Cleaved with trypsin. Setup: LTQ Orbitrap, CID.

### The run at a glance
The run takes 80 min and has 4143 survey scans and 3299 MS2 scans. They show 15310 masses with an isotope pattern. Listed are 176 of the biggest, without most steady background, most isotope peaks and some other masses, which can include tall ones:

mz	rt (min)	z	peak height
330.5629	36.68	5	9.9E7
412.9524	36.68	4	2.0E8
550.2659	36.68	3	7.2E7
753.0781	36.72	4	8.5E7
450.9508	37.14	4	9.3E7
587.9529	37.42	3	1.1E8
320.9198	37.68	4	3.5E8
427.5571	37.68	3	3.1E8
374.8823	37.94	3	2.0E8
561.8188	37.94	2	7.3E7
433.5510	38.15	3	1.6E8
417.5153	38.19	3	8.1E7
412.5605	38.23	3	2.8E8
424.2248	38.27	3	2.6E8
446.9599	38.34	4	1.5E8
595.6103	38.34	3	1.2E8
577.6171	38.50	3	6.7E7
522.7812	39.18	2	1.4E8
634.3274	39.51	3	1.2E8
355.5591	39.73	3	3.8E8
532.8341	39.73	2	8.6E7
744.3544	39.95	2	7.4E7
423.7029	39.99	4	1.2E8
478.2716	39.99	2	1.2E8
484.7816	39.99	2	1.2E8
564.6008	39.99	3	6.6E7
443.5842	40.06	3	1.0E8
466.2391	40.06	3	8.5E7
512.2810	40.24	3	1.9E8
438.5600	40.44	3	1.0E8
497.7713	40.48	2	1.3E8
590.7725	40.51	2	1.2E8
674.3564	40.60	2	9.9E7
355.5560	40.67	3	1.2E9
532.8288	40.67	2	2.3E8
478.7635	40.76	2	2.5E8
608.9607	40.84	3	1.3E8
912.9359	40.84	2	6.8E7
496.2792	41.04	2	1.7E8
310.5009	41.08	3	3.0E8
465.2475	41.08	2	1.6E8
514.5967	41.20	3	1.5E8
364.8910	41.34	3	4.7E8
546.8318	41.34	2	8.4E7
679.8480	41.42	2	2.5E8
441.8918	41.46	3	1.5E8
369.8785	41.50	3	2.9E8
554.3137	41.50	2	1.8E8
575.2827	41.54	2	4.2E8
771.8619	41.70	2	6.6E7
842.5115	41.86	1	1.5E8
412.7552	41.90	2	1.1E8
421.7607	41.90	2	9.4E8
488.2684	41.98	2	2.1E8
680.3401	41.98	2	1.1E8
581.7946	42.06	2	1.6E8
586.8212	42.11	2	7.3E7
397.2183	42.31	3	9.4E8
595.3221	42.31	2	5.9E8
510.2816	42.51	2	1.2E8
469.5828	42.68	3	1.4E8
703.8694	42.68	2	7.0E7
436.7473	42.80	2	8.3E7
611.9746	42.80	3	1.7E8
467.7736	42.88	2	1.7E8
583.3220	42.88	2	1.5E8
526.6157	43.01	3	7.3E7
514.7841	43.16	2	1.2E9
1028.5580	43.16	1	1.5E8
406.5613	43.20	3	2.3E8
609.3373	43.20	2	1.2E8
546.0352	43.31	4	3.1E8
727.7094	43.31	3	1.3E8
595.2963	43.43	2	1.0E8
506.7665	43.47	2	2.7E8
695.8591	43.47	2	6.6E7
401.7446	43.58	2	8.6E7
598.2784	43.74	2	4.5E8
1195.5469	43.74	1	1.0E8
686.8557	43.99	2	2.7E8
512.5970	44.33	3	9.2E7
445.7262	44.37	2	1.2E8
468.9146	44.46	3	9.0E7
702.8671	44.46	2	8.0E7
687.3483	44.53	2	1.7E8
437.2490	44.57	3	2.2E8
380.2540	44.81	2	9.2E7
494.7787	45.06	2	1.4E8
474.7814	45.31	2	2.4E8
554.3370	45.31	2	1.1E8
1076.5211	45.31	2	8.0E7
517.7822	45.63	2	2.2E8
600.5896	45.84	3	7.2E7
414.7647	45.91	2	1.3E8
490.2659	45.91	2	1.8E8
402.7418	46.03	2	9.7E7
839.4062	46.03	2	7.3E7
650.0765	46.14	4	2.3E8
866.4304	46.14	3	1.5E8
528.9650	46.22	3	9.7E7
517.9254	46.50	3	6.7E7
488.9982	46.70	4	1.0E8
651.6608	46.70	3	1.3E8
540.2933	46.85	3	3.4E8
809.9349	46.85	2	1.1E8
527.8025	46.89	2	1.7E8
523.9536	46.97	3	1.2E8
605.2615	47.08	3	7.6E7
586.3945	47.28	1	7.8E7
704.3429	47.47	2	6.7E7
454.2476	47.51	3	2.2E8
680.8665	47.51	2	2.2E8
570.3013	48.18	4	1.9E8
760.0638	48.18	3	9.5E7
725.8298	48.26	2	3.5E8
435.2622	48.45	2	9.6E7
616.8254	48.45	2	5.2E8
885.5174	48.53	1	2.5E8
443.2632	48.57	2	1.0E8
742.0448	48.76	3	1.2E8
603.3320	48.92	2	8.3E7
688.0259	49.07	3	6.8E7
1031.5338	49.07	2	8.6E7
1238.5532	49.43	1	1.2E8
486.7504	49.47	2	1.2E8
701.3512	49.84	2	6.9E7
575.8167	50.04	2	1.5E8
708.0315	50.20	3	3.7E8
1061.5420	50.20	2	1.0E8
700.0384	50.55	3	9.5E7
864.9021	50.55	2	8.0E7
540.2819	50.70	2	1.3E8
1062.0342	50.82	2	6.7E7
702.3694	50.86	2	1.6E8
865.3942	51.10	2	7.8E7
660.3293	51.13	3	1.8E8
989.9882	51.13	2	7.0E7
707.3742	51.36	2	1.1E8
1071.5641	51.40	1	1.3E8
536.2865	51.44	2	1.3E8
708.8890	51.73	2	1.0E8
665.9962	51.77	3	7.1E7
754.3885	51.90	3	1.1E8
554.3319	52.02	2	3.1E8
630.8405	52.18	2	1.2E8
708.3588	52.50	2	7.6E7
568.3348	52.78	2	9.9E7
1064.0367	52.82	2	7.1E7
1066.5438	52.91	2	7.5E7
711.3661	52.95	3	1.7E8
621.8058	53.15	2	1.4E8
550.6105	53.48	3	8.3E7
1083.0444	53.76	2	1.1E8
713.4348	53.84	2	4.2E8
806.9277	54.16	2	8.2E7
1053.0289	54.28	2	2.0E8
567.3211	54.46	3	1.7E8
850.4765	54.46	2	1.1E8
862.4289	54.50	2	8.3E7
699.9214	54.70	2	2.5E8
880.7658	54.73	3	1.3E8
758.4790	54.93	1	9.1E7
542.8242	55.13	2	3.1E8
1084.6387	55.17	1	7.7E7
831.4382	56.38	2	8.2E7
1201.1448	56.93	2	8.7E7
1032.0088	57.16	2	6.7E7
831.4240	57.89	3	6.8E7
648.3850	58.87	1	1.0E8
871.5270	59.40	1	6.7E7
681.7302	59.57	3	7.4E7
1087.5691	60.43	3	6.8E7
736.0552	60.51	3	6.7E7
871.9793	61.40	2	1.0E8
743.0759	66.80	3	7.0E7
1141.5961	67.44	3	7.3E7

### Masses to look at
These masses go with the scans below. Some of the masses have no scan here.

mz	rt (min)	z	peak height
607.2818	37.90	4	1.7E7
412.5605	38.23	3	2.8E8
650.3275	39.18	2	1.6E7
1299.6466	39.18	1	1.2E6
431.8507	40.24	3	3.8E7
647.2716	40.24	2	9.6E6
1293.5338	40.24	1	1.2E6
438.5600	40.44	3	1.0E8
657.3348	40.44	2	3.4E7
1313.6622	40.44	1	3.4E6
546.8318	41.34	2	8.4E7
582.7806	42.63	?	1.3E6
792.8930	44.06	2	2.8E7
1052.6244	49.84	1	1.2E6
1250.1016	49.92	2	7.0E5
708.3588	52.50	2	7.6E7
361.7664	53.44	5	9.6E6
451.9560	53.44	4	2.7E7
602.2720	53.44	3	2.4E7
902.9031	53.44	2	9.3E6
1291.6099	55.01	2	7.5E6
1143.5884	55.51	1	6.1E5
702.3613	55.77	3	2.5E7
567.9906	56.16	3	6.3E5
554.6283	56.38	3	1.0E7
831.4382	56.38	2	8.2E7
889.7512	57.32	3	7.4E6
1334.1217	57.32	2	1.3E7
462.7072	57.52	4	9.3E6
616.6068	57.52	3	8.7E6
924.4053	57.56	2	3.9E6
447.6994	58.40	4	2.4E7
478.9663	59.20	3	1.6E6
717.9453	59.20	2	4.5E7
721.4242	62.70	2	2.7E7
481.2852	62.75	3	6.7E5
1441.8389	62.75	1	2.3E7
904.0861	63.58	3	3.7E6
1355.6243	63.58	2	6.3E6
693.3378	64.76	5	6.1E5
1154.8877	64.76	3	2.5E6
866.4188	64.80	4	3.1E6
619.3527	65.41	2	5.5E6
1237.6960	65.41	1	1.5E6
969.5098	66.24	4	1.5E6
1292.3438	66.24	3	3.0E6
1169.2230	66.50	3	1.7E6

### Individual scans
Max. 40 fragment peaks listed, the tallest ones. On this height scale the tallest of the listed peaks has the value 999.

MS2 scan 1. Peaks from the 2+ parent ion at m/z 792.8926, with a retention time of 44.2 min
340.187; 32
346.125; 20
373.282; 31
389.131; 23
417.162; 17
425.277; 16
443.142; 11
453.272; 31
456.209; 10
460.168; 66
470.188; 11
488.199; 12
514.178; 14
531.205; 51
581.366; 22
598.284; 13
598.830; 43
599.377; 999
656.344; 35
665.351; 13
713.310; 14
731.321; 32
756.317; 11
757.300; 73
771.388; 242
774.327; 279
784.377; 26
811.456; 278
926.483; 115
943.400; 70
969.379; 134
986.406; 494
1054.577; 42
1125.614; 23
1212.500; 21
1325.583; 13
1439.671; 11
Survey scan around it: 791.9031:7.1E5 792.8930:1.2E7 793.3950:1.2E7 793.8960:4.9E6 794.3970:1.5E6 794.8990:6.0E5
Call: (carb)-TEDAAKDPDPELLK
Match confidence: medium
Competing matches: none in contention
Annotated peaks: {"340.187": "internal-PEL", "373.282": "y3", "389.131": "b3", "453.272": "internal-PELL", "456.209": "internal-KDPD", "460.168": "b4", "531.205": "b5", "581.366": "y5-H2O", "598.830": "y11++", "599.377": "y5", "656.344": "y12++", "665.351": "internal-PDPELL", "756.317": "b7-H2O", "757.300": "b7-NH3", "774.327": "b7", "784.377": "precursor-NH3++", "811.456": "y7", "926.483": "y8", "969.379": "b9-NH3", "986.406": "b9", "1054.577": "y9", "1125.614": "y10", "1212.500": "b11", "1325.583": "b12"}

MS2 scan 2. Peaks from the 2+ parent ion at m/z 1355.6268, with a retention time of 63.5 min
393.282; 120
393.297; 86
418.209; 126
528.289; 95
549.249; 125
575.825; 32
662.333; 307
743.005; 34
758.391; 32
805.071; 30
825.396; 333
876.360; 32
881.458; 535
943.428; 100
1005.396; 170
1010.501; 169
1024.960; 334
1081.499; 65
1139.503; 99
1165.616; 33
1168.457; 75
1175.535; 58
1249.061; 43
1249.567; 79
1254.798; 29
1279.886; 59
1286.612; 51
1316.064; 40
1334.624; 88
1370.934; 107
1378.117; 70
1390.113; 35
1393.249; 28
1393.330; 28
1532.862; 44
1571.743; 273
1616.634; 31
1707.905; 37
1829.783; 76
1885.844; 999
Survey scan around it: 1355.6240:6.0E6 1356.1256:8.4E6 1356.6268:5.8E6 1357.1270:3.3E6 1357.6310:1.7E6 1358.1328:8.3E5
Call: (carb)-GIFGMIYPGC(cam)PSTFEEPQQPQQR
Match confidence: fairly high
Competing matches: none in contention
Annotated peaks: {"418.209": "b4", "528.289": "y4", "549.249": "b5", "662.333": "b6", "825.396": "b7", "881.458": "y7", "943.428": "y16++", "1010.501": "y8", "1024.960": "y17++", "1081.499": "y18++", "1139.503": "b10", "1175.535": "y20++", "1249.061": "y21++", "1249.567": "y21++ 13C", "1286.612": "y10", "1571.743": "y13", "1829.783": "b16", "1885.844": "y16"}

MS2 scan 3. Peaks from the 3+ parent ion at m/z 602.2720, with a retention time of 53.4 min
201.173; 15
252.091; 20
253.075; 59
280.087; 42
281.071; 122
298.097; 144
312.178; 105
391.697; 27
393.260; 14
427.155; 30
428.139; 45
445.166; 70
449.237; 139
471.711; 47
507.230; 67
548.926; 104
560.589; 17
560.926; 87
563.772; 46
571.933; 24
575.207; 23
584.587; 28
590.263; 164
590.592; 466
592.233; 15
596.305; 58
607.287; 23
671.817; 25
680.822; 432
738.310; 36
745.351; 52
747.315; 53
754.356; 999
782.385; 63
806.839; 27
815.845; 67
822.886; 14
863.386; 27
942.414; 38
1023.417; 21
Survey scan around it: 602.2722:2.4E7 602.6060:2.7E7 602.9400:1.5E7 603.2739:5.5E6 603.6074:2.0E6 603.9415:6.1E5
Call: C(cam)HFFSLAC(cam)WFHHR
Match confidence: high
Competing matches: none in contention
Annotated peaks: {"280.087": "b2-H2O", "298.097": "b2", "312.178": "y2", "391.697": "y5++", "427.155": "b3-H2O", "445.166": "b3", "449.237": "y3", "471.711": "y6++", "507.230": "y7++", "548.926": "y12+++", "563.772": "y8++", "592.233": "b4", "596.305": "y4", "607.287": "y9++", "671.817": "y10-H2O++", "680.822": "y10++", "738.310": "b11-H2O++", "745.351": "y11-H2O++", "747.315": "b11++", "754.356": "y11++", "782.385": "y5", "806.839": "b12-H2O++", "815.845": "b12++", "822.886": "y12++", "863.386": "b7", "942.414": "y6", "1023.417": "b8"}

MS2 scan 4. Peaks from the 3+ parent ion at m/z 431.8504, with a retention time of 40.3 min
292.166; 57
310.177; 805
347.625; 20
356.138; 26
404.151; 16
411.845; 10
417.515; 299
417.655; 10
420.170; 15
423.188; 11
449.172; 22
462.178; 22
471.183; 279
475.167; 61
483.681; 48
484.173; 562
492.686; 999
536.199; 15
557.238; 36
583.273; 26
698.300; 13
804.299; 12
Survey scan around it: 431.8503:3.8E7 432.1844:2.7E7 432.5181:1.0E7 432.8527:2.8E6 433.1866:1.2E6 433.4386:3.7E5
Call: (carb)-HMHFDGTDYK
Match confidence: fairly high
Competing matches: none in contention
Annotated peaks: {"292.166": "y2-H2O", "310.177": "y2", "356.138": "b5++", "423.188": "y7++", "449.172": "b3", "483.681": "b8-H2O++", "492.686": "b8++", "557.238": "y9++", "583.273": "y5", "698.300": "y6"}

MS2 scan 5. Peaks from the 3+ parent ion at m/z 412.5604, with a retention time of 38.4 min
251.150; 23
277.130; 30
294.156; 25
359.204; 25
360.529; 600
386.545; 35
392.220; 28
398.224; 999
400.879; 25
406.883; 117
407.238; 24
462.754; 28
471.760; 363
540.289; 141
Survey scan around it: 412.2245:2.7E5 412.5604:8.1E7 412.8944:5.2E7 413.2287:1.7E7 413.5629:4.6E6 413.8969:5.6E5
Call: (carb)-LHENIARPSR
Match confidence: low
Competing matches: none in contention
Annotated peaks: {"294.156": "b2", "359.204": "y3", "360.529": "y9+++", "406.883": "precursor-NH3+++", "407.238": "y7++", "462.754": "y8-H2O++", "471.760": "y8++", "540.289": "y9++"}

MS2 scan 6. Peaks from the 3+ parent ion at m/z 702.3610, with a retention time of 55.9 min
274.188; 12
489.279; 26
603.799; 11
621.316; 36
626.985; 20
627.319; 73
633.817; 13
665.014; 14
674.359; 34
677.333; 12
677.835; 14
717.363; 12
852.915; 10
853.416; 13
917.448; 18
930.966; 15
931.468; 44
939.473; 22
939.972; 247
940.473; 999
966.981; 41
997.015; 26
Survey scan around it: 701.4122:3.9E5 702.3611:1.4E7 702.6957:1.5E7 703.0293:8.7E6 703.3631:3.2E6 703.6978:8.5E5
Call: (carb)-AIPSEVLSNSYNLGQSQVR
Match confidence: very low
Competing matches: none in contention
Annotated peaks: {"274.188": "y2", "489.279": "y4", "674.359": "y6", "930.966": "y17-NH3++", "939.473": "y17++"}

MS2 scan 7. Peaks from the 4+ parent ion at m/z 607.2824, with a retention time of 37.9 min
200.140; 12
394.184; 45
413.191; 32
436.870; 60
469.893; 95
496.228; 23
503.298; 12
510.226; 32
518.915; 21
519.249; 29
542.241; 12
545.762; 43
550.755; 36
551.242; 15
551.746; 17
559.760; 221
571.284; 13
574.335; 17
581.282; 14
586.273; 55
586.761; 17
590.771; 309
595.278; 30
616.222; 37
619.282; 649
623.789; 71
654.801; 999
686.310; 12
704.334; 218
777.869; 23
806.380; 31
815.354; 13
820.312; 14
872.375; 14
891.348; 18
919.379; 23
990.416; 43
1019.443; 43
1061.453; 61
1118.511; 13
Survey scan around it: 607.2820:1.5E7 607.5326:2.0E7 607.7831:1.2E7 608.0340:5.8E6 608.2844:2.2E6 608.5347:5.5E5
Call: YEFAVQSHGVDMDGPFGSVVER
Match confidence: low
Competing matches: none in contention
Annotated peaks: {"510.226": "b9++", "550.755": "b10-H2O++", "551.242": "b10-NH3++", "551.746": "b10-NH3++ 13C", "559.760": "b10++", "919.379": "b17++", "1019.443": "b9", "1118.511": "b10"}

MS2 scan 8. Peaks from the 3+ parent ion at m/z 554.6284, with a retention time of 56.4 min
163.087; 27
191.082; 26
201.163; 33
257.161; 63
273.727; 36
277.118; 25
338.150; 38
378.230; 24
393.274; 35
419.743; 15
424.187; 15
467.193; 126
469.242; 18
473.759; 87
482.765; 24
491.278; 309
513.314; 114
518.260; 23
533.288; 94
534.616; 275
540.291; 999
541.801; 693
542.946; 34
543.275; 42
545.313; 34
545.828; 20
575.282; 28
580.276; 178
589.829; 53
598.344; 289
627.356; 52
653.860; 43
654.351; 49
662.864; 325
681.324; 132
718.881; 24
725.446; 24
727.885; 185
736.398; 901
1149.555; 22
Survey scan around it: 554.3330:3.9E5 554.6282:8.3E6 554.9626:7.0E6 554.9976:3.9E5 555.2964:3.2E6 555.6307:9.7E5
Call: (carb)-FFEITPEKNPQLR
Match confidence: fairly high
Competing matches: none in contention
Annotated peaks: {"163.087": "a1", "191.082": "b1", "257.161": "y4++", "277.118": "internal-FE", "338.150": "b2", "378.230": "y6++", "467.193": "b3", "469.242": "internal-PEKN", "482.765": "y8-NH3++", "491.278": "y8++", "513.314": "y4", "518.260": "b8++", "533.288": "y9-NH3++", "541.801": "y9++", "575.282": "b9++", "580.276": "b4", "589.829": "y10-NH3++", "598.344": "y10++", "627.356": "y5", "653.860": "y11-H2O++", "654.351": "y11-NH3++", "662.864": "y11++", "681.324": "b5", "727.885": "y12-NH3++", "736.398": "y12++", "1149.555": "b9"}

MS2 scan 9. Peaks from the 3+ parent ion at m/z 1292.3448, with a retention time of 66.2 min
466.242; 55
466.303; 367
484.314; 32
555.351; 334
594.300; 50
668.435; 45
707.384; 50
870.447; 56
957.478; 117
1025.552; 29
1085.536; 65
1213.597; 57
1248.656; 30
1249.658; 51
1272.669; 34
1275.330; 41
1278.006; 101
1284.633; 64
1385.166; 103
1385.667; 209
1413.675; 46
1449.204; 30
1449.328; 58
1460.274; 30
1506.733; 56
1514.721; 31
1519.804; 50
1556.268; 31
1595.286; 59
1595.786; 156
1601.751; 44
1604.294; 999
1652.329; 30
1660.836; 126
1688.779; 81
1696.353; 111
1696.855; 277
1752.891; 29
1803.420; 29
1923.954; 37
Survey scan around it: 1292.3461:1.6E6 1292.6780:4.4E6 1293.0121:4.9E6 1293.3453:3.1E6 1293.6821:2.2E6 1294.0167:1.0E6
Call: (carb)-LITLAIPVNKPGRFESFFLSSTEAQQSYLQGFSR
Match confidence: fairly high
Competing matches: none in contention
Annotated peaks: {"466.242": "y4", "466.303": "b4-H2O", "484.314": "b4", "555.351": "b5", "594.300": "y5", "668.435": "b6", "707.384": "y6", "870.447": "y7", "957.478": "y8", "1085.536": "y9", "1213.597": "y10", "1284.633": "y11", "1385.166": "y24++", "1385.667": "y24++ 13C", "1413.675": "y12", "1449.204": "y25++", "1514.721": "y13", "1595.286": "y28-H2O++", "1595.786": "y28-NH3++", "1601.751": "y14", "1604.294": "y28++", "1652.329": "y29-NH3++", "1660.836": "y29++", "1688.779": "y15", "1696.353": "y30++", "1696.855": "y30++ 13C", "1752.891": "y31++", "1803.420": "y32++"}

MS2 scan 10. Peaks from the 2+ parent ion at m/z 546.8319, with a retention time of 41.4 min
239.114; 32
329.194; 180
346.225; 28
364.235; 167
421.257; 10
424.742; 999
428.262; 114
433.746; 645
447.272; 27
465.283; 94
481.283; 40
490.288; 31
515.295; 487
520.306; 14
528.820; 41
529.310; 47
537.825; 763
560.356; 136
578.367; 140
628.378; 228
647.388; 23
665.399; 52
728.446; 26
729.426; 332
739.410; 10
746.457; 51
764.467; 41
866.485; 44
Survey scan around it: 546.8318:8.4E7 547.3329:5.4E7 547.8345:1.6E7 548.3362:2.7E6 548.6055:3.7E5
Call: unassigned

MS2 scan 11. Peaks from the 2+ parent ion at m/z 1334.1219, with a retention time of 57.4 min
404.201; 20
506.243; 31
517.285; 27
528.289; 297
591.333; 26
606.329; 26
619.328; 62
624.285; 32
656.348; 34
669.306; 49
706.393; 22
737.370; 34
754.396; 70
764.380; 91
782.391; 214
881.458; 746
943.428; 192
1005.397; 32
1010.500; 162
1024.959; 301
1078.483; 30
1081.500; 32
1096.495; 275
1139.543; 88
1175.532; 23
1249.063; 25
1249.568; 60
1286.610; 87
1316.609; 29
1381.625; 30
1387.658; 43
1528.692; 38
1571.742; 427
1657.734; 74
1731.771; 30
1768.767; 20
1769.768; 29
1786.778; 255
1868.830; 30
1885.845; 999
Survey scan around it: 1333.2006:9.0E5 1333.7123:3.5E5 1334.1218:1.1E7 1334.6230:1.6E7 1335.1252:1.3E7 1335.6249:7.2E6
Against scan 2, this peptide measures about 43.01 Da lighter. Recurring here: that scan's y10, y13, y16, y16++, y17++, y18++, y20++ and y21++. Shifted by that mass: scan 2's b5 to 506.243, b6 to 619.328, b7 to 782.391, b10 to 1096.495, b16 to 1786.778.
Call: GIFGMIYPGC(cam)PSTFEEPQQPQQR
Match confidence: high
Competing matches: none in contention
Annotated peaks: {"506.243": "b5", "528.289": "y4", "591.333": "a6", "619.328": "b6", "656.348": "y5", "754.396": "a7", "764.380": "b7-H2O", "782.391": "b7", "881.458": "y7", "943.428": "y16++", "1010.500": "y8", "1024.959": "y17++", "1078.483": "b10-H2O", "1081.500": "y18++", "1096.495": "b10", "1139.543": "y9", "1175.532": "y20++", "1249.063": "y21++", "1249.568": "y21++ 13C", "1286.610": "y10", "1381.625": "b13", "1387.658": "y11", "1528.692": "b14", "1571.742": "y13", "1657.734": "b15", "1731.771": "y14", "1768.767": "b16-H2O", "1769.768": "b16-H2O 13C", "1786.778": "b16", "1868.830": "y16-NH3", "1885.845": "y16"}

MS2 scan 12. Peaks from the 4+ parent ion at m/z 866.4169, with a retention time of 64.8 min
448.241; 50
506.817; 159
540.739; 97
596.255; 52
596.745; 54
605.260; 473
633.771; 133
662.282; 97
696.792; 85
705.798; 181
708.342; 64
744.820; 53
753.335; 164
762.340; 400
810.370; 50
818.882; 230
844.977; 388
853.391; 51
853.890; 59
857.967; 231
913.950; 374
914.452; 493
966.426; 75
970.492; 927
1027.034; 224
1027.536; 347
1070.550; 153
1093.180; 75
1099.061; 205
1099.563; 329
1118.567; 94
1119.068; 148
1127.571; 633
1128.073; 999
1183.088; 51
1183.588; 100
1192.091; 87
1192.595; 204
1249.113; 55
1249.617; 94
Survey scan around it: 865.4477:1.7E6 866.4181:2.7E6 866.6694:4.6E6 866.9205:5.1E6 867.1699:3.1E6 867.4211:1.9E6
Call: GKHQQEEENEGGSILSGFTLEFLEHAFSVDK
Match confidence: fairly high
Competing matches: none in contention
Annotated peaks: {"448.241": "y4", "540.739": "b9++", "596.255": "b10-H2O++", "596.745": "b10-NH3++", "605.260": "b10++", "633.771": "b11++", "662.282": "b12++", "696.792": "b13-H2O++", "705.798": "b13++", "708.342": "b6", "753.335": "b14-H2O++", "762.340": "b14++", "810.370": "b15-NH3++", "818.882": "b15++", "853.391": "b16-H2O++", "853.890": "b16-NH3++", "913.950": "y16++", "914.452": "y16++ 13C", "966.426": "b8", "970.492": "y17++", "1027.034": "y18++", "1027.536": "y18++ 13C", "1070.550": "y19++", "1093.180": "y29+++", "1099.061": "y20++", "1099.563": "y20++ 13C", "1118.567": "y21-H2O++", "1119.068": "y21-NH3++", "1127.571": "y21++", "1128.073": "y21++ 13C", "1183.088": "y22-H2O++", "1183.588": "y22-NH3++", "1192.091": "y22++", "1192.595": "y10", "1249.113": "y23++", "1249.617": "y23++ 13C"}

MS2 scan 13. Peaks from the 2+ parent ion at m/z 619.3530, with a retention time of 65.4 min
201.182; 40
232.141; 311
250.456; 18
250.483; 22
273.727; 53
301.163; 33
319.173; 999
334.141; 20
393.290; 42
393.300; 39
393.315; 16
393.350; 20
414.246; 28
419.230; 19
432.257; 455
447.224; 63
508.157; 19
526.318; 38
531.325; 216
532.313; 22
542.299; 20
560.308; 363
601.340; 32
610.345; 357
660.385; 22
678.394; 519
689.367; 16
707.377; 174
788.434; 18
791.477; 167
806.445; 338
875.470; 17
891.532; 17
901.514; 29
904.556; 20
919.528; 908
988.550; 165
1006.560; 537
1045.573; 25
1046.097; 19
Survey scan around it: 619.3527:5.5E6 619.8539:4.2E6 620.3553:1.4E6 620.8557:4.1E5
Call: ADFLLFVLSGR
Match confidence: high
Competing matches: none in contention
Annotated peaks: {"232.141": "y2", "301.163": "y3-H2O", "319.173": "y3", "334.141": "b3", "414.246": "y4-H2O", "419.230": "a4", "432.257": "y4", "447.224": "b4", "526.318": "y9++", "531.325": "y5", "532.313": "a5", "542.299": "b5-H2O", "560.308": "b5", "610.345": "precursor-H2O++", "660.385": "y6-H2O", "678.394": "y6", "689.367": "b6-H2O", "707.377": "b6", "788.434": "b7-H2O", "791.477": "y7", "806.445": "b7", "891.532": "a8", "901.514": "b8-H2O", "904.556": "y8", "919.528": "b8", "988.550": "b9-H2O", "1006.560": "b9", "1045.573": "b10-H2O"}

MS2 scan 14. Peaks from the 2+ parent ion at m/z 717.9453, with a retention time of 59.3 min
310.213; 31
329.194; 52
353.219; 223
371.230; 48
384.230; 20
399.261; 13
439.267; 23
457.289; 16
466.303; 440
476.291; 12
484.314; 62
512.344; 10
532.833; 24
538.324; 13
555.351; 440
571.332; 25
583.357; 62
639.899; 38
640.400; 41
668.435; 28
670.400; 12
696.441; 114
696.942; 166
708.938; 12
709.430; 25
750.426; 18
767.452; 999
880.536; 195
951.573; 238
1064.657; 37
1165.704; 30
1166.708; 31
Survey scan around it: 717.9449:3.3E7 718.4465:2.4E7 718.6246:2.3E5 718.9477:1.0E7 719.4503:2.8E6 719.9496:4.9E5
Relative to scan 9, this peptide measures about 2440.14 Da lighter. The peaks in common include scan 9's b4, b5 and b6. Moved by the same mass, divided by the ion's charge: that scan's y28++ to 384.230 (y7++ here), y30++ to 476.291 (y9++ here), y31++ to 532.833 (y10++ here), y32++ to 583.357 (y11++ here).
Call: (carb)-LITLAIPVNKPGR
Match confidence: fairly high
Competing matches: none in contention
Annotated peaks: {"310.213": "internal-IPV", "329.194": "y3", "353.219": "b3-H2O", "371.230": "b3", "384.230": "y7++", "399.261": "internal-ITLA", "439.267": "internal-PVNK", "457.289": "y4", "466.303": "b4-H2O", "476.291": "y9++", "484.314": "b4", "532.833": "y10++", "555.351": "b5", "571.332": "y5", "583.357": "y11++", "639.899": "y12++", "640.400": "y12++ 13C", "668.435": "b6", "670.400": "y6", "708.938": "precursor-H2O++", "709.430": "precursor-NH3++", "750.426": "y7-NH3", "767.452": "y7", "880.536": "y8", "951.573": "y9", "1064.657": "y10", "1165.704": "y11", "1166.708": "y11 13C"}

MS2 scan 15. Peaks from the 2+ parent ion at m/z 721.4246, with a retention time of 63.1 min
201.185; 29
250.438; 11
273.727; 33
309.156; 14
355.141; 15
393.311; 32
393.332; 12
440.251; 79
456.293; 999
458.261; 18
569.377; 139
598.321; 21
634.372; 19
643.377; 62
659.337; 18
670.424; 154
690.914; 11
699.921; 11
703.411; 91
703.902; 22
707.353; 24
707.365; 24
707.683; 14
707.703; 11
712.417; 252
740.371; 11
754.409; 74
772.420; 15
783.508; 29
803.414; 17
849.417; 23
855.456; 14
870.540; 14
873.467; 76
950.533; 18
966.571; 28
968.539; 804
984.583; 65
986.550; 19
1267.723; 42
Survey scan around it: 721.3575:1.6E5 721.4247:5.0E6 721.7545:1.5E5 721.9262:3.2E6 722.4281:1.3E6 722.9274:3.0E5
Call: (carb)-ISTLNSLTLPALR
Match confidence: fairly high
Competing matches: none in contention
Annotated peaks: {"440.251": "b4-H2O", "456.293": "y4", "458.261": "b4", "569.377": "y5", "634.372": "y12-H2O++", "643.377": "y12++", "659.337": "b6", "670.424": "y6", "712.417": "precursor-H2O++", "754.409": "b7-H2O", "772.420": "b7", "783.508": "y7", "855.456": "b8-H2O", "870.540": "y8", "873.467": "b8", "966.571": "y9-H2O", "968.539": "b9-H2O", "984.583": "y9", "986.550": "b9", "1267.723": "b12"}

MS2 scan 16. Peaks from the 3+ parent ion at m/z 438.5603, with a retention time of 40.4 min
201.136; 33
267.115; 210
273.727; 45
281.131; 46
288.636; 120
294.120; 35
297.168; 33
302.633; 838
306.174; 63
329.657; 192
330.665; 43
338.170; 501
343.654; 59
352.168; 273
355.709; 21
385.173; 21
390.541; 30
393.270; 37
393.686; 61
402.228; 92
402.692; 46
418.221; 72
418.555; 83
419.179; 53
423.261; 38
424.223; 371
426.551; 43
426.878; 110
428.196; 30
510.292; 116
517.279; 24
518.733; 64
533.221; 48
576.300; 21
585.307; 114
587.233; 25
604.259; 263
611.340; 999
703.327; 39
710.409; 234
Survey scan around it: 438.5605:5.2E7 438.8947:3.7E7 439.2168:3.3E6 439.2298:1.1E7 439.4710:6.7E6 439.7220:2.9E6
Call: (carb)-THHNAVTSYLK
Match confidence: fairly high
Competing matches: none in contention
Annotated peaks: {"267.115": "b4++", "294.120": "b5-NH3++", "297.168": "y5-H2O++", "302.633": "b5++", "306.174": "y5++", "343.654": "b6-NH3++", "352.168": "b6++", "355.709": "y6++", "390.541": "y10+++", "393.686": "b7-H2O++", "402.692": "b7++", "419.179": "b3", "423.261": "y3", "510.292": "y4", "518.733": "b9-H2O++", "533.221": "b4", "576.300": "y10-H2O++", "585.307": "y10++", "587.233": "b5-NH3", "604.259": "b5", "611.340": "y5", "703.327": "b6", "710.409": "y6"}

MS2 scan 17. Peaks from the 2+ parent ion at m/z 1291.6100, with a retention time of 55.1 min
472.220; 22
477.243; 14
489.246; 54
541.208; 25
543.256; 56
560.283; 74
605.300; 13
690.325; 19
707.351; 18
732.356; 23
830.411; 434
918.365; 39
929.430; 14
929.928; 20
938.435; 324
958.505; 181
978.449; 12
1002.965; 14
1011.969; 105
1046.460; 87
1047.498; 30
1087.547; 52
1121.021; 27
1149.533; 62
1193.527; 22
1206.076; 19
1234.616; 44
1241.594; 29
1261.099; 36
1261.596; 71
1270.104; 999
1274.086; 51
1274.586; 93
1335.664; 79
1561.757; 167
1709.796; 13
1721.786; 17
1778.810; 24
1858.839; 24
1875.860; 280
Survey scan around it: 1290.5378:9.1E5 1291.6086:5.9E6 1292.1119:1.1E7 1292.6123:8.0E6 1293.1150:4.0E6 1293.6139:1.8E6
Call: (carb)-GAIGFAFPGC(cam)PETFEKPQQQSSR
Match confidence: medium
Competing matches: none in contention
Annotated peaks: {"477.243": "y4", "489.246": "b5", "541.208": "internal-PGC(cam)PE", "560.283": "b6", "605.300": "y5", "707.351": "b7", "732.356": "internal-PETFEK", "830.411": "y7", "929.430": "y16-H2O++", "929.928": "y16-NH3++", "938.435": "y16++", "958.505": "y8", "1002.965": "y17-H2O++", "1011.969": "y17++", "1047.498": "y18++", "1087.547": "y9", "1121.021": "y19++", "1149.533": "y20++", "1206.076": "y21++", "1234.616": "y10", "1241.594": "y22++", "1335.664": "y11", "1561.757": "y13", "1721.786": "y14", "1778.810": "y15", "1858.839": "y16-NH3", "1875.860": "y16"}

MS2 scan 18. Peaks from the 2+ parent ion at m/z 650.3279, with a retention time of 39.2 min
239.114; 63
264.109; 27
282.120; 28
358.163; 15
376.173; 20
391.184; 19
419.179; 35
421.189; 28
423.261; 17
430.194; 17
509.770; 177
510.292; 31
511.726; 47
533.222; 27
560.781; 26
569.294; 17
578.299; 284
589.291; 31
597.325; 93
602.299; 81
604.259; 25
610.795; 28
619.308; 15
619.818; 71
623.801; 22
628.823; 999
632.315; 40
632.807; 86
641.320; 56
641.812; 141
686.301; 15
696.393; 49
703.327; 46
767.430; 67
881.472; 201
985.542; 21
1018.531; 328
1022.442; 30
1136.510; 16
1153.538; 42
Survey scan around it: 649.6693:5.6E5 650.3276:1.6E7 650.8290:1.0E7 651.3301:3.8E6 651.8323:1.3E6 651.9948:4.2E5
Call: (carb)-THHNAVSSYIK
Match confidence: fairly high
Competing matches: none in contention
Annotated peaks: {"264.109": "b2-H2O", "282.120": "b2", "391.184": "a3", "419.179": "b3", "423.261": "y3", "430.194": "b8-H2O++", "509.770": "y9++", "510.292": "y4", "511.726": "b9-H2O++", "533.222": "b4", "569.294": "y10-H2O++", "578.299": "y10++", "597.325": "y5", "604.259": "b5", "641.320": "precursor-H2O++", "641.812": "precursor-NH3++", "686.301": "b6-NH3", "696.393": "y6", "703.327": "b6", "767.430": "y7", "881.472": "y8", "1018.531": "y9", "1022.442": "b9-H2O", "1136.510": "b10-NH3", "1153.538": "b10"}

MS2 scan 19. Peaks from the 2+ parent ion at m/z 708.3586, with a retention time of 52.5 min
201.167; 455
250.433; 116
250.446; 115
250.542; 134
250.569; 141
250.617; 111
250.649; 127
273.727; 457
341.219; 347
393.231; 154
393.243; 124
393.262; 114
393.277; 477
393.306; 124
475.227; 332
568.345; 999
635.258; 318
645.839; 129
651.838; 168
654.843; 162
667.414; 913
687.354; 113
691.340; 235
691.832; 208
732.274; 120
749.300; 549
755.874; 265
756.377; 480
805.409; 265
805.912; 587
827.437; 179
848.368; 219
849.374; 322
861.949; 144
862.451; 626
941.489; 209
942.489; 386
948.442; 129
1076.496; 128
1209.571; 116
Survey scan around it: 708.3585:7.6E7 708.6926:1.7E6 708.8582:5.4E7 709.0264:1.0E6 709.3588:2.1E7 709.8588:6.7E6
Call: (carb)-ALIQVVNC(cam)NGER
Match confidence: very low
Competing matches: none in contention
Annotated peaks: {"341.219": "b3", "475.227": "y4", "568.345": "b5", "635.258": "y5", "667.414": "b6", "732.274": "y6-NH3", "749.300": "y6", "848.368": "y7", "941.489": "b8"}

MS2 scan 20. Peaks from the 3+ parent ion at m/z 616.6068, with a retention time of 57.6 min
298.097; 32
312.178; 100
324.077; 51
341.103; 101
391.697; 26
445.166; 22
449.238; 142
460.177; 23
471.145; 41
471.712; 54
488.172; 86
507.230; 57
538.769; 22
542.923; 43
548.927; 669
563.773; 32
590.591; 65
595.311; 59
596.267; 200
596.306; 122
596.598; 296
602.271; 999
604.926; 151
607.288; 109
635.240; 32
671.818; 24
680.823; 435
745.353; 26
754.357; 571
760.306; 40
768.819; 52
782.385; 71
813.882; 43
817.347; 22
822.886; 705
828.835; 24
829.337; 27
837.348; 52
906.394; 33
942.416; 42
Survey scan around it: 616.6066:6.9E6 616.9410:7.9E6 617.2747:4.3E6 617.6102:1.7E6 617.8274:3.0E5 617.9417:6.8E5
Relative to scan 3, this peptide measures about 43.00 Da heavier. Recurring here: that scan's y6++, y7++, y8++, y9++, y10++, y11++, y12++ and y12+++. Moved by the same mass, divided by the ion's charge: scan 3's b2 to 341.103, b3 to 488.172, b4 to 635.240, b7 to 906.394, b11++ to 768.819.
Call: (carb)-C(cam)HFFSLAC(cam)WFHHR
Match confidence: fairly high
Competing matches: none in contention
Annotated peaks: {"312.178": "y2", "341.103": "b2", "391.697": "y5++", "449.238": "y3", "460.177": "a3", "471.712": "y6++", "488.172": "b3", "507.230": "y7++", "548.927": "y12+++", "563.773": "y8++", "596.306": "y4", "607.288": "y9++", "635.240": "b4", "671.818": "y10-H2O++", "680.823": "y10++", "745.353": "y11-H2O++", "754.357": "y11++", "768.819": "b11++", "782.385": "y5", "813.882": "y12-H2O++", "817.347": "b6-H2O", "822.886": "y12++", "837.348": "b12++", "906.394": "b7", "942.416": "y6"}

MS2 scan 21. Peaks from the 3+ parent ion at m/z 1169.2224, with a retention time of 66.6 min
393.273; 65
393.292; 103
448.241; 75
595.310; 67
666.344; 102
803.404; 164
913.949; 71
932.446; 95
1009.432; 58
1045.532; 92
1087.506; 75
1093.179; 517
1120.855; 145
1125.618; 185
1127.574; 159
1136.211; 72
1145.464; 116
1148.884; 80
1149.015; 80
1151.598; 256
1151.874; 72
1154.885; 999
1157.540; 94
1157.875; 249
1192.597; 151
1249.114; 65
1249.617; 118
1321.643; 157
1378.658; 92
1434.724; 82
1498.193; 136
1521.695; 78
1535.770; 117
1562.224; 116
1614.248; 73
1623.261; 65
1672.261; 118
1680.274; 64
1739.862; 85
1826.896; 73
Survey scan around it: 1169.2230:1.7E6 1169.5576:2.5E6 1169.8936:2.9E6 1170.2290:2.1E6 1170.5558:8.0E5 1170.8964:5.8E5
Against scan 12, this peptide measures about 43.01 Da heavier. The peaks in common include scan 12's y4, y10, y16++, y21++, y23++ and y29+++. Moved by the same mass: that scan's b8 to 1009.432.
Call: (carb)-GKHQQEEENEGGSILSGFTLEFLEHAFSVDK
Match confidence: medium
Competing matches: none in contention
Annotated peaks: {"448.241": "y4", "595.310": "y5", "666.344": "y6", "803.404": "y7", "913.949": "y16++", "932.446": "y8", "1009.432": "b8", "1045.532": "y9", "1093.179": "y29+++", "1127.574": "y21++", "1149.015": "b21-NH3++", "1157.540": "b21++", "1192.597": "y10", "1249.114": "y23++", "1249.617": "y23++ 13C", "1321.643": "y11", "1434.724": "y12", "1498.193": "y27-NH3++", "1535.770": "y13", "1562.224": "y28-NH3++", "1614.248": "b29-NH3++", "1680.274": "b30++", "1739.862": "y15", "1826.896": "y16"}

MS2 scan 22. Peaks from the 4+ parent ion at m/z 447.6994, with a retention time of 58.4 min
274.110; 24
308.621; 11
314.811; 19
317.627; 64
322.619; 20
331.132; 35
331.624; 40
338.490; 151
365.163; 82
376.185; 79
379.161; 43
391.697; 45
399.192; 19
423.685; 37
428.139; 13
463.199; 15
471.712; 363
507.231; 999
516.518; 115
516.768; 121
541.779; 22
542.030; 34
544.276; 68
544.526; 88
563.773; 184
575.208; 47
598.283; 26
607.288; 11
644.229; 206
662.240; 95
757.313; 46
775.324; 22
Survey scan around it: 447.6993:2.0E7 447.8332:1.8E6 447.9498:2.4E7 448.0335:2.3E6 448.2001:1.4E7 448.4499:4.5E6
Against scan 3, this peptide measures about 17.03 Da lighter. Shared peaks include scan 3's y5++, y6++, y7++, y8++ and y9++. Moved by the same mass: scan 3's b3 to 428.139, b4 to 575.208.
Call: C(pyrocam)HFFSLAC(cam)WFHHR
Match confidence: medium
Competing matches: none in contention
Annotated peaks: {"314.811": "y6+++", "322.619": "b5-H2O++", "331.624": "b5++", "338.490": "y7+++", "376.185": "y8+++", "379.161": "b6-H2O++", "391.697": "y5++", "423.685": "b7++", "428.139": "b3", "463.199": "y6-NH3++", "471.712": "y6++", "507.231": "y7++", "563.773": "y8++", "575.208": "b4", "598.283": "y9-H2O++", "607.288": "y9++", "644.229": "b5-H2O", "662.240": "b5", "757.313": "b6-H2O", "775.324": "b6"}

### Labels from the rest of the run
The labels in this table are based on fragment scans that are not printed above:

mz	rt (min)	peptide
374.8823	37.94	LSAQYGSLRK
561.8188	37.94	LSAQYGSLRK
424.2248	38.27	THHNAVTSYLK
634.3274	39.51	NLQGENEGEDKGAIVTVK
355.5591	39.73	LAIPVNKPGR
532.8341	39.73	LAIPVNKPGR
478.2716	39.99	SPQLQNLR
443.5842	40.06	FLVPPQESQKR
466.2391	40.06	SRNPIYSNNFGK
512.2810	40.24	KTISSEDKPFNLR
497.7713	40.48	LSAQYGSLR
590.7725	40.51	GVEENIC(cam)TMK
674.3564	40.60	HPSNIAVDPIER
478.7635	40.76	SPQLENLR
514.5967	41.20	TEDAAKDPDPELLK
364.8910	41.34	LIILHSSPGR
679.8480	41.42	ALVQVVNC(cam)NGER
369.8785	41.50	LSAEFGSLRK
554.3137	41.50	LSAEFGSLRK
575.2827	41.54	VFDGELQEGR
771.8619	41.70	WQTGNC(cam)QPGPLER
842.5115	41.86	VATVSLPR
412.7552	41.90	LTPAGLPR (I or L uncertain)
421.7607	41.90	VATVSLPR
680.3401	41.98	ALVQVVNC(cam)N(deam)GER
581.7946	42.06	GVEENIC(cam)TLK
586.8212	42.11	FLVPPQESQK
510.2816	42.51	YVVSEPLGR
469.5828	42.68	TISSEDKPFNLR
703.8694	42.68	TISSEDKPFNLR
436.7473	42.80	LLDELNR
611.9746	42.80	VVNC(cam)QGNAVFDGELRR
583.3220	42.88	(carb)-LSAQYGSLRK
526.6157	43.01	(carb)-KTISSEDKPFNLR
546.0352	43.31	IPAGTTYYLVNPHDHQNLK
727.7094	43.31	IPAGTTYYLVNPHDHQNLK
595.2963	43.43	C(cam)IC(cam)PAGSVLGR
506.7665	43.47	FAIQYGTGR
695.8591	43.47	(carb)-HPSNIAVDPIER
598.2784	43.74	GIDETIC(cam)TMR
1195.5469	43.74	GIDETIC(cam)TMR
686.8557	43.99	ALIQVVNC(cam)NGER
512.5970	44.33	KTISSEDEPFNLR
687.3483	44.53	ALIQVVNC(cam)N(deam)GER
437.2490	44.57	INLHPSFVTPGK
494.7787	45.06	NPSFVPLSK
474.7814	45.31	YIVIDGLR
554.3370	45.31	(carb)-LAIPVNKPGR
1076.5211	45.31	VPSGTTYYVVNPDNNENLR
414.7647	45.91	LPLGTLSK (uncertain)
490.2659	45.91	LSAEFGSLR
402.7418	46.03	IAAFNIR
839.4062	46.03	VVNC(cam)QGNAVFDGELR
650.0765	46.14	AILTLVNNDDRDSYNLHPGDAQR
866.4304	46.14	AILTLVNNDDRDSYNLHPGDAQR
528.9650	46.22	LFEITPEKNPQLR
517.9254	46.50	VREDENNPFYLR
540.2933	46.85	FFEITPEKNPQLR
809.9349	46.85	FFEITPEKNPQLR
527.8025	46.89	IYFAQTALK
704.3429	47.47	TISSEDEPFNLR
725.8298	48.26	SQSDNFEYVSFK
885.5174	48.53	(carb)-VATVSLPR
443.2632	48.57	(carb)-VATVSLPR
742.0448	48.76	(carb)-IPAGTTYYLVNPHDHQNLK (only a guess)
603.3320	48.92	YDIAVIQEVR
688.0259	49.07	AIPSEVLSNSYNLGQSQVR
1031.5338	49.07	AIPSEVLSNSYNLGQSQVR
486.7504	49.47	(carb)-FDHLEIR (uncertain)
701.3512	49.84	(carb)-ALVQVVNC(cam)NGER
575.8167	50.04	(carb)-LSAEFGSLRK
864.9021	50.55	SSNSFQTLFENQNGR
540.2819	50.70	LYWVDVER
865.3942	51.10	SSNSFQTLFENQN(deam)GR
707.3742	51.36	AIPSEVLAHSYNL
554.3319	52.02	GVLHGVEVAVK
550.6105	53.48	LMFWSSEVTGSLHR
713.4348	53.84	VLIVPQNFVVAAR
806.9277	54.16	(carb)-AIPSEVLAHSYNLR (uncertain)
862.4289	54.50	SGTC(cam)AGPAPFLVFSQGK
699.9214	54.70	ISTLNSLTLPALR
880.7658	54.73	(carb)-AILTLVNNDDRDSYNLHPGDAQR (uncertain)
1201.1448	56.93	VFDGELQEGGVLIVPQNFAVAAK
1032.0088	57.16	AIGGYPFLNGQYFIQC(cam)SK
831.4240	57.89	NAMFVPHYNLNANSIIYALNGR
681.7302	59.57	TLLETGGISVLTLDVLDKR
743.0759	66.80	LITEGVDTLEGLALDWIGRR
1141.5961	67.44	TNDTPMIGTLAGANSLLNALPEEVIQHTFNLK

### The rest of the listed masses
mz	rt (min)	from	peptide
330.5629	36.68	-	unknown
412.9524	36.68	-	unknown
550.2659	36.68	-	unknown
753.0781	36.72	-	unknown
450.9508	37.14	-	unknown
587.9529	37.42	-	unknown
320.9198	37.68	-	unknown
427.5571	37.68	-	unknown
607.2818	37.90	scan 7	YEFAVQSHGVDMDGPFGSVVER (uncertain)
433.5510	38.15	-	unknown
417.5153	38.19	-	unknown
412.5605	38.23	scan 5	(carb)-LHENIARPSR (only a guess)
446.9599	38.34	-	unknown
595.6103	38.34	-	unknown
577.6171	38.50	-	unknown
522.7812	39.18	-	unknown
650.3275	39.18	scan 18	(carb)-THHNAVSSYIK
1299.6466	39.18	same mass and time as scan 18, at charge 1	(carb)-THHNAVSSYIK
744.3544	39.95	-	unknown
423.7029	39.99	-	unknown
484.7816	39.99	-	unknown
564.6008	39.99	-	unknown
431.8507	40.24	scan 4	(carb)-HMHFDGTDYK
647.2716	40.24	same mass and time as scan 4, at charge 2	(carb)-HMHFDGTDYK
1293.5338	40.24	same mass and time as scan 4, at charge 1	(carb)-HMHFDGTDYK
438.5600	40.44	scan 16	(carb)-THHNAVTSYLK
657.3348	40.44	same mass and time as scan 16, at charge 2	(carb)-THHNAVTSYLK
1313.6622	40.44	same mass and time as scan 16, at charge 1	(carb)-THHNAVTSYLK
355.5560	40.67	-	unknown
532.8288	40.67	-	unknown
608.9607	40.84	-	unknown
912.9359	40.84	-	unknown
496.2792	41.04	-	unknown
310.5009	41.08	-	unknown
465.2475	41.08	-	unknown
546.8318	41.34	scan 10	unknown
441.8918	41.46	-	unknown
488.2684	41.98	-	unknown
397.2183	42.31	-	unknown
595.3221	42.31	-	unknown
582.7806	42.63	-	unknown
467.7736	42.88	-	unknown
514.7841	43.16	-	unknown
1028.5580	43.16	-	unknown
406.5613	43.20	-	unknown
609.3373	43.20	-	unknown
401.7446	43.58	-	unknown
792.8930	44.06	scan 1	(carb)-TEDAAKDPDPELLK (uncertain)
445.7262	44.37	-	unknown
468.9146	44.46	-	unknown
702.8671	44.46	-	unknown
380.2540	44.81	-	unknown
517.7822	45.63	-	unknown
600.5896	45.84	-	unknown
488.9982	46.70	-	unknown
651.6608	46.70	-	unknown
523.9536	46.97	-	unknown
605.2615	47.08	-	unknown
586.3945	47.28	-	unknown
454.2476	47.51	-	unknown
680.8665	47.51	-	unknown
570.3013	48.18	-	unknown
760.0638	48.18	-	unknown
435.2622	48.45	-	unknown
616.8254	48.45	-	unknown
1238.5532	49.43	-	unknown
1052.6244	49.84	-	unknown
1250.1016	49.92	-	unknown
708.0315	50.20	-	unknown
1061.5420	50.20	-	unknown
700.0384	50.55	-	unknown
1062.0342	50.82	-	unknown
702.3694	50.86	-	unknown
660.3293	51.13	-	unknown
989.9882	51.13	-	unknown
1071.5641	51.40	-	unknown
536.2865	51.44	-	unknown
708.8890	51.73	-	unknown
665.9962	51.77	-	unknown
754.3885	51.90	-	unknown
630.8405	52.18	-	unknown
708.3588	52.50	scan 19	(carb)-ALIQVVNC(cam)NGER (only a guess)
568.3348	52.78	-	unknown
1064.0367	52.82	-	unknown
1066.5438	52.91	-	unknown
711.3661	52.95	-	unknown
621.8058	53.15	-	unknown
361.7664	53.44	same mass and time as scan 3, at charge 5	C(cam)HFFSLAC(cam)WFHHR
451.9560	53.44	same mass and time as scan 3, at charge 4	C(cam)HFFSLAC(cam)WFHHR
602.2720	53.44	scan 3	C(cam)HFFSLAC(cam)WFHHR
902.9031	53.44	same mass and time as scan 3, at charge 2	C(cam)HFFSLAC(cam)WFHHR
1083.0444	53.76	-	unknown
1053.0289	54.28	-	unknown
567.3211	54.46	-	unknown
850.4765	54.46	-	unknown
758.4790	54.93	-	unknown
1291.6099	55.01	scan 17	(carb)-GAIGFAFPGC(cam)PETFEKPQQQSSR (uncertain)
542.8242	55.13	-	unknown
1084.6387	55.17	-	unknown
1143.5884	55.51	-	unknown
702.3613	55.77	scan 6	(carb)-AIPSEVLSNSYNLGQSQVR (only a guess)
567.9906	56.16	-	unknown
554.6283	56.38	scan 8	(carb)-FFEITPEKNPQLR
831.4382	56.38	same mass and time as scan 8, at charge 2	(carb)-FFEITPEKNPQLR
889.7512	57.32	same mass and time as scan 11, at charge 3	GIFGMIYPGC(cam)PSTFEEPQQPQQR
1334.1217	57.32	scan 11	GIFGMIYPGC(cam)PSTFEEPQQPQQR
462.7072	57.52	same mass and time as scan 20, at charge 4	(carb)-C(cam)HFFSLAC(cam)WFHHR
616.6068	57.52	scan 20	(carb)-C(cam)HFFSLAC(cam)WFHHR
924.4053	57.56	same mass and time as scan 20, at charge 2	(carb)-C(cam)HFFSLAC(cam)WFHHR
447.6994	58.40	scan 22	C(pyrocam)HFFSLAC(cam)WFHHR (uncertain)
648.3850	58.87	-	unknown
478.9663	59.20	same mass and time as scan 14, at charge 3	(carb)-LITLAIPVNKPGR
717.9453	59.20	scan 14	(carb)-LITLAIPVNKPGR
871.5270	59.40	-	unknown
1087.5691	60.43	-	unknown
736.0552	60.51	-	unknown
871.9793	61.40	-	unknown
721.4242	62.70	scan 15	(carb)-ISTLNSLTLPALR
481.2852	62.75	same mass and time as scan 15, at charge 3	(carb)-ISTLNSLTLPALR
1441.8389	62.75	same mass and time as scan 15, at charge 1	(carb)-ISTLNSLTLPALR
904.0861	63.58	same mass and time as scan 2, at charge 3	(carb)-GIFGMIYPGC(cam)PSTFEEPQQPQQR
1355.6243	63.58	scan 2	(carb)-GIFGMIYPGC(cam)PSTFEEPQQPQQR
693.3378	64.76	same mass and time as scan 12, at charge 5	GKHQQEEENEGGSILSGFTLEFLEHAFSVDK
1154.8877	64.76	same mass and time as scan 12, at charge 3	GKHQQEEENEGGSILSGFTLEFLEHAFSVDK
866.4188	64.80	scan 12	GKHQQEEENEGGSILSGFTLEFLEHAFSVDK
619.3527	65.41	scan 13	ADFLLFVLSGR
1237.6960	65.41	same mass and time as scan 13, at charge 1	ADFLLFVLSGR
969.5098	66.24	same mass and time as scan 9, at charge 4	(carb)-LITLAIPVNKPGRFESFFLSSTEAQQSYLQGFSR
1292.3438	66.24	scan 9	(carb)-LITLAIPVNKPGRFESFFLSSTEAQQSYLQGFSR
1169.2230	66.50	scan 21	(carb)-GKHQQEEENEGGSILSGFTLEFLEHAFSVDK (uncertain)